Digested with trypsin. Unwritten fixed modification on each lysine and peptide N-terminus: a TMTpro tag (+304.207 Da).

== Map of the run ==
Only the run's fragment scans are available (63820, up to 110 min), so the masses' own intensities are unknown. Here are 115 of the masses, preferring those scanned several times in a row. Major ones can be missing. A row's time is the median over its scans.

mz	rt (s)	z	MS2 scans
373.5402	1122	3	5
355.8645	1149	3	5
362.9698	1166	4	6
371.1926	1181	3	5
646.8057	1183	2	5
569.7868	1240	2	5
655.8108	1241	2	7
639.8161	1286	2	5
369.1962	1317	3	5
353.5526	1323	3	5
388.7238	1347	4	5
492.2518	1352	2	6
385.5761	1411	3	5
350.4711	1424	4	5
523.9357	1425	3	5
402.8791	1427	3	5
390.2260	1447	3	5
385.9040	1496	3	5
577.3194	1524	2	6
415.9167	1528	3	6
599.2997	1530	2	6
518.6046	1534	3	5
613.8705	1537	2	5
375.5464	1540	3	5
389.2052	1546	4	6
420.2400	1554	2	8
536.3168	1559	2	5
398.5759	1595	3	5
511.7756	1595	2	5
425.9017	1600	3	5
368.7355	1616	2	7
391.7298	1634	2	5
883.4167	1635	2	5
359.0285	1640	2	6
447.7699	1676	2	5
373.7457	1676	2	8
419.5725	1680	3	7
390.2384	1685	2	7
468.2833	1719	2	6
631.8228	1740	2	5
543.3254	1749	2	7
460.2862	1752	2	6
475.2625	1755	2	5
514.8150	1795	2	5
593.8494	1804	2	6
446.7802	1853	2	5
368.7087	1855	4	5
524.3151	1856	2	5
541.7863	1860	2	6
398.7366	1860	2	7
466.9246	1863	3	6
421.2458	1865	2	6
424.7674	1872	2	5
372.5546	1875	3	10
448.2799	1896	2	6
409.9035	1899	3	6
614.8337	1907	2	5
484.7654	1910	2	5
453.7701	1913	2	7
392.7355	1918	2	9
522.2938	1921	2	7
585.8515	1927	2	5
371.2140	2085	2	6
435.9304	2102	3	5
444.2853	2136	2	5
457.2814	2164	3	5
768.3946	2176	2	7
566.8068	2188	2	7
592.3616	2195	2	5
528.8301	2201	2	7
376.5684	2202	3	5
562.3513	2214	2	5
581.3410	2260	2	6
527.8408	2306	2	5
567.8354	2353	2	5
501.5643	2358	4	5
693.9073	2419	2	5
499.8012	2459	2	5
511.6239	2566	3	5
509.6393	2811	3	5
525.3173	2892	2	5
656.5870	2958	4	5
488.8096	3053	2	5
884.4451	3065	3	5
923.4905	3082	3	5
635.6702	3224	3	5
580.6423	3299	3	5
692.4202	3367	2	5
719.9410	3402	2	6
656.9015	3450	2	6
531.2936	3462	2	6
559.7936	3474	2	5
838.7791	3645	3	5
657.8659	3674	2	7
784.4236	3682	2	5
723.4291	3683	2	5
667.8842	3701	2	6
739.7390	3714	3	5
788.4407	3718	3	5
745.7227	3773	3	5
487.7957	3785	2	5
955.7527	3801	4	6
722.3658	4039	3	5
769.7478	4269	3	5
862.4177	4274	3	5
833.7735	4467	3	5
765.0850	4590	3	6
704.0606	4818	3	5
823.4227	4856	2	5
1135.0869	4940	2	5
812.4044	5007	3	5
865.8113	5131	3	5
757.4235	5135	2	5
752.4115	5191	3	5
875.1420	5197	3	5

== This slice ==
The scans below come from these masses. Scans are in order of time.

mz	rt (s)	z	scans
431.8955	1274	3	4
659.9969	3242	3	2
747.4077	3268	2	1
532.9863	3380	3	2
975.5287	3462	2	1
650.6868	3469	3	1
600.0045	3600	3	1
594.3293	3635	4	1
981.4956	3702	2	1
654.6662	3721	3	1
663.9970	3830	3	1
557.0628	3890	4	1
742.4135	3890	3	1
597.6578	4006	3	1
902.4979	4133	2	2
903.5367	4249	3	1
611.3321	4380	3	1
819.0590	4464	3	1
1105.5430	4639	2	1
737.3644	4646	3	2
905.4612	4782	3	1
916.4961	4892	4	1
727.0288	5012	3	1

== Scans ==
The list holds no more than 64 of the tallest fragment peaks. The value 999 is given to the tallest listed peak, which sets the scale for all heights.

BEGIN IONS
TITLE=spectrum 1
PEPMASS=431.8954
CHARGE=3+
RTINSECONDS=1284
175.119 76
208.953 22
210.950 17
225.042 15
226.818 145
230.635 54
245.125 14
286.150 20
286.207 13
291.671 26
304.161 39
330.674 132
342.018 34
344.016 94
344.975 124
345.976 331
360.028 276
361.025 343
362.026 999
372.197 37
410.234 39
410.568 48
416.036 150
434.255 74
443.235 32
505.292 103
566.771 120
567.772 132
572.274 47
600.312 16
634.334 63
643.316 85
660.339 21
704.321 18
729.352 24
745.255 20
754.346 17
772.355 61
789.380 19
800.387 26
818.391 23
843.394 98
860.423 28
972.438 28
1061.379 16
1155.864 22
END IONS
ID: EAEAERER
Reliability: near certain, 99%
Other candidates: none
Assignments: y5^2+ at 330.674, b2 at 505.292, y7-NH3 at 843.394, y5-NH3 at 643.316, y1 at 175.119, b1 at 434.255, b3 at 634.334, y6-NH3 at 772.355, y3^2+ at 230.635, y4-NH3 at 572.274, y2 at 304.161, y3-NH3 at 443.235, y7 at 860.423, y5 at 660.339, y2-H2O at 286.150, y6 at 789.380

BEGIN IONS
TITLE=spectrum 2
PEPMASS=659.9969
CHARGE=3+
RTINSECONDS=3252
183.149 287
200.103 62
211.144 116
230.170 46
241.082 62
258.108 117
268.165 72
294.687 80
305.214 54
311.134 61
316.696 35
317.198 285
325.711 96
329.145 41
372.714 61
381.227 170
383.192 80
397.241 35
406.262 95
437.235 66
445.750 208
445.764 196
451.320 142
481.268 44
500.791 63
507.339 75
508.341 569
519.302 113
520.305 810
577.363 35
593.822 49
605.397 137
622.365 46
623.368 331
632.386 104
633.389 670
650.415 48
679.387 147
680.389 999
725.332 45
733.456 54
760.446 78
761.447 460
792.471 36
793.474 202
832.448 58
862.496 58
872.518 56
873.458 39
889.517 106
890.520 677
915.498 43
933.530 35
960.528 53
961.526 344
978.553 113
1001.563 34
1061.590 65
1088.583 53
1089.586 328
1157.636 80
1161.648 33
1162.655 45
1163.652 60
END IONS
ID: NQDLGPFISHEM(+15.99)NR
Reliability: toss-up, 60%
Other candidates: none
Assignments: b5 at 832.448, tag ion at 305.214, y6-CH4SO at 725.332

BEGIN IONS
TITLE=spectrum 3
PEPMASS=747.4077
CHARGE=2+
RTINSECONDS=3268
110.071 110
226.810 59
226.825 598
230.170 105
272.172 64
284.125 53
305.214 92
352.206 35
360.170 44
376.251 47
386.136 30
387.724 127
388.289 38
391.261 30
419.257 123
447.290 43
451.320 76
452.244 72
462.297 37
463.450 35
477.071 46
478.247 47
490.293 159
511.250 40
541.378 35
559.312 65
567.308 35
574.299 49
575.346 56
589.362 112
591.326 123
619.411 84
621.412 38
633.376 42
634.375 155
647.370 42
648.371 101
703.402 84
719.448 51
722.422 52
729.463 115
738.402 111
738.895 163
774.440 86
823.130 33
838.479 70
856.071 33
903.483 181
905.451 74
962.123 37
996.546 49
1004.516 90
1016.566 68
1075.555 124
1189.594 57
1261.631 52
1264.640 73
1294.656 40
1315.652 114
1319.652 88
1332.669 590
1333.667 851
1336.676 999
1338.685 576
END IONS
ID: NAVNAELTMAR
Reliability: near certain, 99%
Other candidates: none
Assignments: b6 at 903.483, p-NH3^2+ at 738.895, b2 at 490.293, y10 at 1075.555, b1 at 419.257, y5 at 591.326, b3 at 589.362, p-H2O^2+ at 738.402, tag ion at 305.214, y9 at 1004.516, b5 at 774.440, b4 at 703.402, y8 at 905.451, b7 at 1016.566, y5-NH3 at 574.299, y4 at 478.247, y3-NH3 at 360.170, a2 at 462.297, a1 at 391.261

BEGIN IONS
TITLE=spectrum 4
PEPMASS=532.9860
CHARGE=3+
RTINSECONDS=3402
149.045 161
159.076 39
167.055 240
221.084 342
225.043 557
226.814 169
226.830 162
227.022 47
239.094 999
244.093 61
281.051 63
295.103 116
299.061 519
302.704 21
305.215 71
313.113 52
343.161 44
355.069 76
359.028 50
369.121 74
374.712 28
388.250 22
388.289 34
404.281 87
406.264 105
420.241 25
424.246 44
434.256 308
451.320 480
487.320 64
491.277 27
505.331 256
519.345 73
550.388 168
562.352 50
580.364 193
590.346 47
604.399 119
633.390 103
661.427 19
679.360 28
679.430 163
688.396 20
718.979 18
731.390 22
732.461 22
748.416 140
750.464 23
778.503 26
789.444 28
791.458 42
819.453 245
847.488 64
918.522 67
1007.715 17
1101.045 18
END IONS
ID: VTVQDAVEK
Reliability: likely, 65%
Other candidates: TLNDAVEVK - long shot, 35%
Assignments, assuming the first: y1 at 451.320, b2 at 505.331, y2 at 580.364, y3 at 679.430, b3 at 604.399, b1 at 404.281, tag ion at 305.215, b6 at 918.522, b5 at 847.488, b2-H2O at 487.320, y2-H2O at 562.352, int(VQD) at 343.161, y5-H2O^2+ at 424.246, y4 at 750.464, b4 at 732.461, y3-H2O at 661.427

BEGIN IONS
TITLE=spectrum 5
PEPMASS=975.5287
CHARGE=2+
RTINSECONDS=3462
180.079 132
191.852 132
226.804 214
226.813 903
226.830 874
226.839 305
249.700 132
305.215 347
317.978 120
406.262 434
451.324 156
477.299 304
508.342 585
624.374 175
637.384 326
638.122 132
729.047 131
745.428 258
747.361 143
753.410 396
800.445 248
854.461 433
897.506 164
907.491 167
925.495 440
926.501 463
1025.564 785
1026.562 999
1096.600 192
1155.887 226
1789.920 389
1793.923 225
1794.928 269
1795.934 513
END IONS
ID: TAFETAPQYEGK
Reliability: near certain, 99%
Other candidates: none
Assignments: y6 13C at 1026.562, y6 at 1025.564, y2 at 508.342, b6 13C at 926.501, b6 at 925.495, b1 at 406.262, b5 at 854.461, b4 at 753.410, tag ion at 305.215, y3 at 637.384, b2 at 477.299, y4 at 800.445, y7 at 1096.600, b3 at 624.374, b6-H2O at 907.491, a6 at 897.506, y1 at 451.324

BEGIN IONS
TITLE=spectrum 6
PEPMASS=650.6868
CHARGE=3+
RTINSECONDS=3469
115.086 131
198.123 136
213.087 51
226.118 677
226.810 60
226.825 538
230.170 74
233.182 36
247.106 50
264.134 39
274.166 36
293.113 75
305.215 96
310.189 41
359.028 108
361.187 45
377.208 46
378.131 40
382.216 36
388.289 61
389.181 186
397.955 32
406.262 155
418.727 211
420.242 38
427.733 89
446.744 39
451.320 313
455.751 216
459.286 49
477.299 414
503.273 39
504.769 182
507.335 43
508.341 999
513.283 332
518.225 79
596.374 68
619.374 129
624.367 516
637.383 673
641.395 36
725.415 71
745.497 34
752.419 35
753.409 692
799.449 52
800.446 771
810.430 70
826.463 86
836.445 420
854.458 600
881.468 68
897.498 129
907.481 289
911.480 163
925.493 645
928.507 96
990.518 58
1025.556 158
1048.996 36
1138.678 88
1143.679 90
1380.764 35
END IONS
Same neutral mass as scan 5, at another charge and at about the same time. The peaks in common include that scan's b4, b5, b6, y1, y2, y3, y4 and y6.
ID: TAFETAPQYEGK
Reliability: near certain, 99%
Other candidates: none
Assignments: y2 at 508.341, y4 at 800.446, b4 at 753.409, int(PQ) at 226.118, y3 at 637.383, b6 at 925.493, b5 at 854.458, b3 at 624.367, b5-H2O at 836.445, b2 at 477.299, y6^2+ at 513.283, y1 at 451.320, b6-H2O at 907.481, y5-H2O^2+ at 455.751, int(PQY) at 389.181, y6-NH3^2+ at 504.769, y5-NH3 at 911.480, y6 at 1025.556, b1 at 406.262, int(PQ-CO) at 198.123, a6 at 897.498, y3-H2O at 619.374, tag ion at 305.215, y5 at 928.507, a5 at 826.463, int(PQYE) at 518.225, int(YE) at 293.113, a4 at 725.415, a3 at 596.374, b2-H2O at 459.286, y3-H2O^2+ at 310.189

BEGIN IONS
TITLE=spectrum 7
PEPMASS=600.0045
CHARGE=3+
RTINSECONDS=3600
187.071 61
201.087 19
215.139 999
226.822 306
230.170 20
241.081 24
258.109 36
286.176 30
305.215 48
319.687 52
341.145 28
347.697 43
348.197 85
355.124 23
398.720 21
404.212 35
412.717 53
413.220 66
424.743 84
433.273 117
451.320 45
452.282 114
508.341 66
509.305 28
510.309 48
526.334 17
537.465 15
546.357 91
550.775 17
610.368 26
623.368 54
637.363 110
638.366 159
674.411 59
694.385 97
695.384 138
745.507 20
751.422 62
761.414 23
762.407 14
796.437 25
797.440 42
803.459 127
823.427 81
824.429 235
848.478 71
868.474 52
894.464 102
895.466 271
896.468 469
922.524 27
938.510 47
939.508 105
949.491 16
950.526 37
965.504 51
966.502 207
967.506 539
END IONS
ID: QLQEFPGADGK
Reliability: very likely, 90%
Other candidates: none
Assignments: b4 at 803.459, b1 at 433.273, b2 at 546.357, y6^2+ at 424.743, y6 at 848.478, y2 at 508.341, y5 at 751.422, b3 at 674.411, y3 at 623.368, tag ion at 305.215, y1 at 451.320, b5 at 950.526

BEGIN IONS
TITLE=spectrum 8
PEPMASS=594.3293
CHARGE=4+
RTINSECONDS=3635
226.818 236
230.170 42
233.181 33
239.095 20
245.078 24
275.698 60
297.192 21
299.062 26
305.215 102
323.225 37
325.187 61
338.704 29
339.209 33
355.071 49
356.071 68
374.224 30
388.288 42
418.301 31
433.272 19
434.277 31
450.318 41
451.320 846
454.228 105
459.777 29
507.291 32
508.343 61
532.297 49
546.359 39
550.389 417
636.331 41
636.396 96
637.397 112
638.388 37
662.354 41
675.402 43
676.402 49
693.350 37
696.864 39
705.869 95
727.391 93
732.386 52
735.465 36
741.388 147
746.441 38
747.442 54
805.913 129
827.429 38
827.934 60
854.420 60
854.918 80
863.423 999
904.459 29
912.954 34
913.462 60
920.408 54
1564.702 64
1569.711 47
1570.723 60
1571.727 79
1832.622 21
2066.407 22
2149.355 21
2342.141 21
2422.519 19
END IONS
ID: W(+15.99)EGITRPYSAEDVVK
Reliability: very likely, 90%
Other candidates: none
Assignments: b12^2+ at 863.423, y1 at 451.320, y2 at 550.389, b10^2+ at 741.388, b11^2+ at 805.913, tag ion at 305.215, b9^2+ at 705.869, b12-NH3^2+ at 854.918, y2^2+ at 275.698, b12-H2O^2+ at 854.420, b13^2+ 13C at 913.462, b10-H2O^2+ at 732.386, b6^2+ at 532.297, b8^2+ at 662.354, b2 at 636.331, b9-H2O^2+ at 696.864, b3 at 693.350, b13^2+ at 912.954, b1 at 507.291, int(ED) at 245.078

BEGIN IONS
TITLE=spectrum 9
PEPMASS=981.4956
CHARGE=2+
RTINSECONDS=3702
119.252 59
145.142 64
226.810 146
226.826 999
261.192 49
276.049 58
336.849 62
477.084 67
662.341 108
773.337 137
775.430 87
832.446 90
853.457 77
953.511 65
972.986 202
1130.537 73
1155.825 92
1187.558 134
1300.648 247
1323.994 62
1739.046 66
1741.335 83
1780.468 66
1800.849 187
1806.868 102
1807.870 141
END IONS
ID: NQDLGPFISHEMNR
Reliability: very likely, 90%
Other candidates: none
Assignments: y11 at 1300.648, p-NH3^2+ at 972.986, y6 at 773.337, y10 at 1187.558, b3 at 662.341, b5 at 832.446, b4 at 775.430, y9 at 1130.537

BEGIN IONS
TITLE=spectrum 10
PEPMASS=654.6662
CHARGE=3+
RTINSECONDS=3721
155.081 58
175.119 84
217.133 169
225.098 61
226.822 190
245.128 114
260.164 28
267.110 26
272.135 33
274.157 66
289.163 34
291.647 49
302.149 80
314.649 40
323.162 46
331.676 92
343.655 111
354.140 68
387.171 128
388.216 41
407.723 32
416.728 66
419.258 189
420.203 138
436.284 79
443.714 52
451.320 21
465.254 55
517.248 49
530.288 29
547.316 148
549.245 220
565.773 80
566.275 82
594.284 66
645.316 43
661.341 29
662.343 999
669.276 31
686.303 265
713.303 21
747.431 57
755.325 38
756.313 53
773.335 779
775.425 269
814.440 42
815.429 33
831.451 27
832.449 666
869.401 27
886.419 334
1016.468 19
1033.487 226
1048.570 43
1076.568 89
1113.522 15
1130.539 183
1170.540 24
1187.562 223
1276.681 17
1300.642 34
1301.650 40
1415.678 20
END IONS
Same neutral mass as scan 9, in a different charge state and at about the same time. Recurring here: that scan's b3, b4, b5, y6, y9, y10 and y11.
ID: NQDLGPFISHEMNR
Reliability: near certain, 99%
Other candidates: none
Assignments: b3 at 662.343, y6 at 773.335, b5 at 832.449, y7 at 886.419, b4 at 775.425, y5 at 686.303, y8 at 1033.487, y10 at 1187.562, y4 at 549.245, b1 at 419.258, y9 at 1130.539, int(PF-CO) at 217.133, b2 at 547.316, y3 at 420.203, y6^2+ at 387.171, int(PF) at 245.128, y5^2+ at 343.655, b7 at 1076.568, y1 at 175.119, y9^2+ 13C at 566.275, int(GPF) at 302.149, y9^2+ at 565.773, int(SHE) at 354.140, y10^2+ at 594.284, int(SH) at 225.098, int(GP) at 155.081, a4 at 747.431, y6-NH3 at 756.313, y7^2+ at 443.714, y8^2+ at 517.248, b3-NH3 at 645.316, a7 at 1048.570, b5-H2O at 814.440, y11 13C at 1301.650, y6-H2O at 755.325, y11 at 1300.642, y2 at 289.163, b5-NH3 at 815.429, y2-NH3 at 272.135, y5-NH3 at 669.276, b2-NH3 at 530.288, y7-NH3 at 869.401, int(HE) at 267.110, y10-NH3 at 1170.540, y12 at 1415.678, y8-NH3 at 1016.468, b9 at 1276.681, y9-NH3 at 1113.522

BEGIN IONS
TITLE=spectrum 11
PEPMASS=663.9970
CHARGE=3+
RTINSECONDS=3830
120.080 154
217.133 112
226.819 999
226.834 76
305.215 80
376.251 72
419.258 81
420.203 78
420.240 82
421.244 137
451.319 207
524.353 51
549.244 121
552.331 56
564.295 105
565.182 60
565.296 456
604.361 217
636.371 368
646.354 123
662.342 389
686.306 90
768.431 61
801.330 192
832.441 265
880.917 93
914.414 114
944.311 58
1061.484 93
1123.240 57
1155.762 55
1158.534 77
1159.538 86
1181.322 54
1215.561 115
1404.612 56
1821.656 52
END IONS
Relative to scan 10, the neutral mass is about 27.99 Da heavier. The peaks in common include that scan's b1, b3, b5, y3, y4 and y5. Shifted by that mass: that scan's y6 to 801.330, y7 to 914.414, y8 to 1061.484, y9 to 1158.534, y10 to 1215.561.
ID: NQDLGPFIS(+27.99)HEMNR
Reliability: very likely, 90%
Other candidates: none
Assignments: b3 at 662.342, b5 at 832.441, y6 at 801.330, F immonium at 120.080, y4 at 549.244, y10 at 1215.561, y7 at 914.414, y8 at 1061.484, y5 at 686.306, y9 13C at 1159.538, b1 at 419.258, tag ion at 305.215, y3 at 420.203, y9 at 1158.534

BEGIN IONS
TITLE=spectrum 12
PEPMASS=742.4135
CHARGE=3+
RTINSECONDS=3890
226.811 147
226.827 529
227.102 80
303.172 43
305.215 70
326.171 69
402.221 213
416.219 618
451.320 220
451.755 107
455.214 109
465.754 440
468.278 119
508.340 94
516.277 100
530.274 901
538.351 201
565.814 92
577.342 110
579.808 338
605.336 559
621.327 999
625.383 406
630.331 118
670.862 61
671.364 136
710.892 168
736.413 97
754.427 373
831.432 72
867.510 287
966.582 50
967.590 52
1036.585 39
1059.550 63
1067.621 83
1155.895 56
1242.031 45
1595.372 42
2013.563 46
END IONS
ID: YHPEVEVTVIESSK
Reliability: near certain, 99%
Other candidates: none
Assignments: b8-H2O^2+ at 621.327, b6^2+ at 530.274, b4^2+ at 416.219, b2 at 605.336, b5^2+ at 465.754, y3 at 625.383, y4 at 754.427, b7^2+ at 579.808, y5 at 867.510, y1 at 451.320, y2 at 538.351, b1 at 468.278, b8^2+ at 630.331, a2 at 577.342, int(PEVE) at 455.214, b10^2+ at 736.413, y7 at 1067.621, int(PE) at 227.102, b4 at 831.432, tag ion at 305.215, int(PEV) at 326.171, b6 at 1059.550, b9-H2O^2+ at 670.862, y6 13C at 967.590, y6 at 966.582, b2^2+ at 303.172

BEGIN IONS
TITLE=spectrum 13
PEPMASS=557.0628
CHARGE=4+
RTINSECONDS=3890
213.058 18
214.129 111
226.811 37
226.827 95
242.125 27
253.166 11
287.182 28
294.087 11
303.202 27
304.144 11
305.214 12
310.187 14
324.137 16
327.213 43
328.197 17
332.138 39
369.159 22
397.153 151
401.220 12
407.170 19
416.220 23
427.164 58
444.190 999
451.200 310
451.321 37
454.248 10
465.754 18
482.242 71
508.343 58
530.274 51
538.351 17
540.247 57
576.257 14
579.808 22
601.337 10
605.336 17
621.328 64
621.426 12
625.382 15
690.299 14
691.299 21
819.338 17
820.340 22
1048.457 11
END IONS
The same neutral mass as scan 12, in a different charge state and at about the same time. Shared peaks include scan 12's b2, b4^2+, b5^2+, b6^2+, b7^2+, y1, y2 and y3.
ID: YHPEVEVTVIESSK
Reliability: very likely, 90%
Other candidates: none
Assignments: b8-H2O^2+ at 621.328, b6^2+ at 530.274, y1 at 451.321, b4^2+ at 416.220, b7^2+ at 579.808, b5^2+ at 465.754, y2 at 538.351, b2 at 605.336, y3 at 625.382, tag ion at 305.214

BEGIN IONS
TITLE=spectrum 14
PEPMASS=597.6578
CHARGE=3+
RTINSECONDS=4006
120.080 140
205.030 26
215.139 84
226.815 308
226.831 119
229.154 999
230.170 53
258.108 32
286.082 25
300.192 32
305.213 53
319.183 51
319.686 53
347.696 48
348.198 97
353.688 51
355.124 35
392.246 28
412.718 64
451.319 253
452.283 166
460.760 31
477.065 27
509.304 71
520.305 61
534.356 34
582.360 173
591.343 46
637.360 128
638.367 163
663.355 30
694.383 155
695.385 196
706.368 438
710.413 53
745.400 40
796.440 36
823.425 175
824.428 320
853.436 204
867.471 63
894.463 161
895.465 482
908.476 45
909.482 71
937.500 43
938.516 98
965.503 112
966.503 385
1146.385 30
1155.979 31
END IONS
ID: SQADFIN(+0.98)GAMK
Reliability: very likely, 90%
Other candidates: none
Assignments: b4 at 706.368, y1 at 451.319, b5 at 853.436, y2 at 582.360, F immonium at 120.080, b2 at 520.305, y4 at 710.413, tag ion at 305.213, b3 at 591.343, b1 at 392.246

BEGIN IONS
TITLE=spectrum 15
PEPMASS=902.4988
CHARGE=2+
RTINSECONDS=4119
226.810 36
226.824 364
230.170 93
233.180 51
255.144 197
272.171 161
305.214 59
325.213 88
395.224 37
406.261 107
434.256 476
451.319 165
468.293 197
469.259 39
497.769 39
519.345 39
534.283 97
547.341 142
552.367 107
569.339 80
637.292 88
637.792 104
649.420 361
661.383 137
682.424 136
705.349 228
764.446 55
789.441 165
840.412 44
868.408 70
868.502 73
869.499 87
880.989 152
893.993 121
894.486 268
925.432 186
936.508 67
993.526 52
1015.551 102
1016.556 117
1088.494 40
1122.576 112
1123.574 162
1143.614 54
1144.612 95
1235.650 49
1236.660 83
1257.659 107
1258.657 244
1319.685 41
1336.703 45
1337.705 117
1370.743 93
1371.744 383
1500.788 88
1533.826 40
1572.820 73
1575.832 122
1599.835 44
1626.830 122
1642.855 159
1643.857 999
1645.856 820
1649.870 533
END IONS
ID: EINQFGEITPVPR
Reliability: near certain, 99%
Other candidates: none
Assignments: b1 at 434.256, y4 at 468.293, y2-NH3 at 255.144, b4 at 789.441, y2 at 272.171, b2 at 547.341, b3 at 661.383, y6 at 682.424, p-NH3^2+ at 893.993, y9 13C at 1016.556, b7 at 1122.576, y11 at 1257.659, a1 at 406.261, y9 at 1015.551, y12 at 1370.743, y5 at 569.339, b5 at 936.508, tag ion at 305.214, y10 at 1143.614, b6 at 993.526, b8 at 1235.650, b9 at 1336.703, b9-NH3 at 1319.685, a2 at 519.345

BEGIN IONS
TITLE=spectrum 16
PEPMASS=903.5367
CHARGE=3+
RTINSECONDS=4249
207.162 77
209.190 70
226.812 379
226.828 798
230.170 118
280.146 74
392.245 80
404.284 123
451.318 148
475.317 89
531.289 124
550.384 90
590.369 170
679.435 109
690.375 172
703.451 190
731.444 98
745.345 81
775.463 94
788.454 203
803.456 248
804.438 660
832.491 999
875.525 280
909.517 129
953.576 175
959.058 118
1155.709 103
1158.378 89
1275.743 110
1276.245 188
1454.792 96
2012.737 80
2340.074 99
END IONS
ID: EQQIPKQDIEVIEVK
Reliability: near certain, 99%
Other candidates: none
Assignments: b4 at 803.456, b8^2+ at 788.454, y11^2+ at 953.576, b3 at 690.375, y1 at 451.318, b10^2+ at 909.517, b11^2+ at 959.058, y3 at 679.435, a4 at 775.463, y2 at 550.384

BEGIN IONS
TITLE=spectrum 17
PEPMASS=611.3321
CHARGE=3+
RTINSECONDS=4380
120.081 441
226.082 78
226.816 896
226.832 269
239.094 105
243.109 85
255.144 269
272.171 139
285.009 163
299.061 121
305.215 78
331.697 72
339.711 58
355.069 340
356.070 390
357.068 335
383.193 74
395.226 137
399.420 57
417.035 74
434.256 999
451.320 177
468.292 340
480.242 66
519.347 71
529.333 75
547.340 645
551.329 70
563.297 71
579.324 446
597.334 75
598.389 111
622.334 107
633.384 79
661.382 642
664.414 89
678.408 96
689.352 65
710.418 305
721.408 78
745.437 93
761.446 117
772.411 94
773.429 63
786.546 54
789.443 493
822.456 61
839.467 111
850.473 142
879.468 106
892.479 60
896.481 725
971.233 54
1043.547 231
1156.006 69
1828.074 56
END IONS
Compared with scan 15, this peptide measures about 27.99 Da heavier. Recurring here: that scan's b1, b2, b3, b4, y2 and y4. Moved by the same mass: scan 15's y5 to 597.334, y6 to 710.418, y9 to 1043.547.
ID: EINQFGEIT(+27.99)PVPR
Reliability: very likely, 90%
Other candidates: none
Assignments: b1 at 434.256, y8 at 896.481, b2 at 547.340, b3 at 661.382, b4 at 789.443, y5-H2O at 579.324, F immonium at 120.081, y4 at 468.292, y6 at 710.418, y2-NH3 at 255.144, y9 at 1043.547, y2 at 272.171, a4 at 761.446, y7 at 839.467, b4-NH3 at 772.411, int(NQ) at 243.109, a3 at 633.384, tag ion at 305.215, b2-H2O at 529.333, y5 at 597.334, a2 at 519.347

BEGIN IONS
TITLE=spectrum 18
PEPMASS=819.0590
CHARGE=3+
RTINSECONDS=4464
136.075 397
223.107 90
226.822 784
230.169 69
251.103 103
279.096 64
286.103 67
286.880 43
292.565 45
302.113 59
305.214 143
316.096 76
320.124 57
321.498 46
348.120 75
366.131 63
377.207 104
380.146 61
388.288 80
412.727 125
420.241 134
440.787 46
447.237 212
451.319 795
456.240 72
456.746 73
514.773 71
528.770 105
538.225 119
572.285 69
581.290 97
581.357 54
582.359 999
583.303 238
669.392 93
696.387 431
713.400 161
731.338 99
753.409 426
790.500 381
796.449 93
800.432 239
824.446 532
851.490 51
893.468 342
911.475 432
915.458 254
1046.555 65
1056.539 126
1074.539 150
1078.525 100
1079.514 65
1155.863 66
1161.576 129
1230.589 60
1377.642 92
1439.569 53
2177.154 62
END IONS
ID: DYLGASYSSEYDSMMK
Reliability: near certain, 99%
Other candidates: none
Assignments: y2 at 582.359, y1 at 451.319, b5 at 824.446, b6 at 911.475, b3 at 696.387, b4 at 753.409, Y immonium at 136.075, b6-H2O at 893.468, y5 at 915.458, y4 at 800.432, b2 at 583.303, y3 at 713.400, b7 at 1074.539, tag ion at 305.214, b1 at 420.241, b8 at 1161.576, b7-H2O at 1056.539, int(SY) at 251.103, y6 at 1078.525, a5 at 796.449, b10 at 1377.642, int(SY-CO) at 223.107, int(YDS-H2O) at 348.120, int(YD) at 279.096, int(YDS) at 366.131, int(SEY) at 380.146, b9-H2O at 1230.589

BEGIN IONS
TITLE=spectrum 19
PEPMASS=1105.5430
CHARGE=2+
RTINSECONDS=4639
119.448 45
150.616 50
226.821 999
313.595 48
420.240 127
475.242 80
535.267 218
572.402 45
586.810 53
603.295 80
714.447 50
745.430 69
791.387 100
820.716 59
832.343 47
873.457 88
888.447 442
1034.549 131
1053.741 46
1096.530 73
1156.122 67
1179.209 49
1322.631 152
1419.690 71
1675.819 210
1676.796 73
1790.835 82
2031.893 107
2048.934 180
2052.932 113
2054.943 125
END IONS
ID: DDAGQTLTTDWVQWNR
Reliability: very likely, 90%
Other candidates: none
Assignments: y6 at 888.447, b2 at 535.267, y14 at 1675.819, b10 at 1322.631, b1 at 420.240, b5 at 791.387, y15 at 1790.835, y4 at 603.295, y3 at 475.242, p-H2O^2+ at 1096.530, y11 at 1419.690

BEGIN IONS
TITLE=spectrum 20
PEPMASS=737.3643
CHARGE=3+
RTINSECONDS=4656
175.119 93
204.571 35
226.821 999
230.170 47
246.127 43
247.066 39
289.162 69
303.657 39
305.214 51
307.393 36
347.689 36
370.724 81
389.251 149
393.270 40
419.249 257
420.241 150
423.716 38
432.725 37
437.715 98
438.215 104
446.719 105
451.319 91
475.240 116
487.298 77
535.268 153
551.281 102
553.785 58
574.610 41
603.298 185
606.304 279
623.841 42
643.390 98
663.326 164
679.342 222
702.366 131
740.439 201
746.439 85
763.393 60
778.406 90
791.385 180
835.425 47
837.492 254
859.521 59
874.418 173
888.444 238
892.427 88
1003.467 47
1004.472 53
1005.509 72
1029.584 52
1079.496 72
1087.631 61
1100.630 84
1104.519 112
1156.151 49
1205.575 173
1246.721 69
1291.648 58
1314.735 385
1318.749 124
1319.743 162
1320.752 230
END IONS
Same neutral mass as scan 19, in a different charge state and at about the same time. The peaks in common include scan 19's b1, b2, b5, y3, y4 and y6.
ID: DDAGQTLTTDWVQWNR
Reliability: near certain, 99%
Other candidates: none
Assignments: b3 at 606.304, y6 at 888.444, y4 at 603.298, b5 at 791.385, b6-H2O at 874.418, y9 at 1205.575, b4 at 663.326, b2 at 535.268, b1 at 420.241, y5 at 702.366, y3 at 475.240, y8 at 1104.519, y1 at 175.119, b6 at 892.427, b7 at 1005.509, y2 at 289.162, a5 at 763.393, y7 13C at 1004.472, tag ion at 305.214, y7 at 1003.467
Another precursor seems to contribute: DMQVGDEVLFYHSNATPPGVAGIAR [z=4] - y5 at 487.298, b2 at 551.281, y7 at 643.390, b3 at 679.342, y8 at 740.439, b4 at 778.406, b5 at 835.425, y9 at 837.492, b7 at 1079.496, b9 at 1291.648

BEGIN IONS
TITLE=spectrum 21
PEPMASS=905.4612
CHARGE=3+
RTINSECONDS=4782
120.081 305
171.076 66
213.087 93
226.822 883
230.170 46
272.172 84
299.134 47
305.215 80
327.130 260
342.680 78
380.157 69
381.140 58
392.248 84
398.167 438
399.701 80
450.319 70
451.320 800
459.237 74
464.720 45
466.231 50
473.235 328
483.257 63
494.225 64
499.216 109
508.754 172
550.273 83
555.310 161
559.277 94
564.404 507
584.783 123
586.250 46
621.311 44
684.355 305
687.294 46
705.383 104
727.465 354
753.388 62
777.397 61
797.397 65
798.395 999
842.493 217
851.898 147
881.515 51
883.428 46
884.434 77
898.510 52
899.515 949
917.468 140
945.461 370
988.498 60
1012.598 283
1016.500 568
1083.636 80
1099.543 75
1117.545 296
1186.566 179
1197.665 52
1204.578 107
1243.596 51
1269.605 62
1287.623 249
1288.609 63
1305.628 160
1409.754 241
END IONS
ID: SYENFATSTPDNAIGDYLK
Reliability: near certain, 99%
Other candidates: none
Assignments: b4 at 798.395, y5 at 899.515, y1 at 451.320, b6 at 1016.500, y2 at 564.404, int(PDNA) at 398.167, b5 at 945.461, y3 at 727.465, F immonium at 120.081, b3 at 684.355, b7 at 1117.545, y6 at 1012.598, int(PDN) at 327.130, b9-H2O at 1287.623, y10 at 1409.754, y4 at 842.493, b8-H2O at 1186.566, b2 at 555.310, b9 at 1305.628, a5 at 917.468, b8 at 1204.578, y10^2+ at 705.383, int(PD) at 213.087, b1 at 392.248, tag ion at 305.215, y7 at 1083.636, b7-H2O at 1099.543, b9-NH3 at 1288.609

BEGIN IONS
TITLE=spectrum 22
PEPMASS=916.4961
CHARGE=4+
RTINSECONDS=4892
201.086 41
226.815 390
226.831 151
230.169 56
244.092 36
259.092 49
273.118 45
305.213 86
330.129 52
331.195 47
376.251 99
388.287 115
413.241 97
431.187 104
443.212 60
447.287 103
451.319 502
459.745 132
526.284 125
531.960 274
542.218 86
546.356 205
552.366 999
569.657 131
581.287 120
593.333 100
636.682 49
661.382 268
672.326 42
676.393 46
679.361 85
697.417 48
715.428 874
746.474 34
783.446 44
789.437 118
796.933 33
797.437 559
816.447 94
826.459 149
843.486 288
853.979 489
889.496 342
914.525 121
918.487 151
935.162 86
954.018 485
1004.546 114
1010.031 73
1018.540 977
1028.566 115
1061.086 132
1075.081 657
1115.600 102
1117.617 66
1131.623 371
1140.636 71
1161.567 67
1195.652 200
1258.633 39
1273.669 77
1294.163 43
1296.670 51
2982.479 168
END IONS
ID: AAVDQENEKLAEEILQGTSNAQYTK
Reliability: near certain, 99%
Other candidates: none
Assignments: y2 at 552.366, b13^2+ at 1018.540, y3 at 715.428, b14^2+ at 1075.081, b9^2+ at 797.437, y1 at 451.319, b10^2+ at 853.979, b12^2+ at 954.018, b15^2+ at 1131.623, b11^2+ at 889.496, y4 at 843.486, b4 at 661.382, b3 at 546.356, b16^2+ at 1195.652, b6 at 918.487, y4-NH3 at 826.459, y5 at 914.525, b5 at 789.437, y6 at 1028.566, b2 at 447.287, y7 at 1115.600, b1 at 376.251, y4-H2O^2+ at 413.241, tag ion at 305.213, y9 at 1273.669, b13-NH3^2+ at 1010.031, b8 at 1161.567, int(LAEE) at 443.212, int(AEE) at 330.129, int(EE) at 259.092, y3-H2O at 697.417, int(NEK) at 676.393, int(SNA) at 273.118, int(AE) at 201.086, int(DQ) at 244.092, int(EKLA) at 746.474

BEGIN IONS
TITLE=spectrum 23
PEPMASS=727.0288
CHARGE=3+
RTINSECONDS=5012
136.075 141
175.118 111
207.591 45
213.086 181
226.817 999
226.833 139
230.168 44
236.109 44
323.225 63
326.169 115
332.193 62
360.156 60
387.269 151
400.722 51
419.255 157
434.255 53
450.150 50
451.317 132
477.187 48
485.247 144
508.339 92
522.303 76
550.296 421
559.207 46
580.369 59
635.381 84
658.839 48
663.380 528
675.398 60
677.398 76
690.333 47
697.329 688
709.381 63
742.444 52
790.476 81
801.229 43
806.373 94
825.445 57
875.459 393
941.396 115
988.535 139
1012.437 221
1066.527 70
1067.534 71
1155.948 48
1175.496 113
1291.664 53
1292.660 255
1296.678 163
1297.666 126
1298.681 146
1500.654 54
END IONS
ID: no confident match

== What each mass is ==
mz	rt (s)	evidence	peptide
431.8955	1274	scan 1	EAEAERER
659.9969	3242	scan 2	NQDLGPFISHEM(+15.99)NR (uncertain)
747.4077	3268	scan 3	NAVNAELTMAR
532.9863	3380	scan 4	VTVQDAVEK (uncertain)
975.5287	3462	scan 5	TAFETAPQYEGK
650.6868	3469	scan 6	TAFETAPQYEGK
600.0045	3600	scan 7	QLQEFPGADGK
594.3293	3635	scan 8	W(+15.99)EGITRPYSAEDVVK
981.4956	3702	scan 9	NQDLGPFISHEMNR
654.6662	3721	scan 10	NQDLGPFISHEMNR
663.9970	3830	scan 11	NQDLGPFIS(+27.99)HEMNR
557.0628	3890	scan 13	YHPEVEVTVIESSK
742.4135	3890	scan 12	YHPEVEVTVIESSK
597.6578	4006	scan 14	SQADFIN(+0.98)GAMK
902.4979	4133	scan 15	EINQFGEITPVPR
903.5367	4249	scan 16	EQQIPKQDIEVIEVK
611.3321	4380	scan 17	EINQFGEIT(+27.99)PVPR
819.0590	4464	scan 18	DYLGASYSSEYDSMMK
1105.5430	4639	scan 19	DDAGQTLTTDWVQWNR
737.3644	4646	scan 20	DDAGQTLTTDWVQWNR
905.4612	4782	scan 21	SYENFATSTPDNAIGDYLK
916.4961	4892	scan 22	AAVDQENEKLAEEILQGTSNAQYTK
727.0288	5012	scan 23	unknown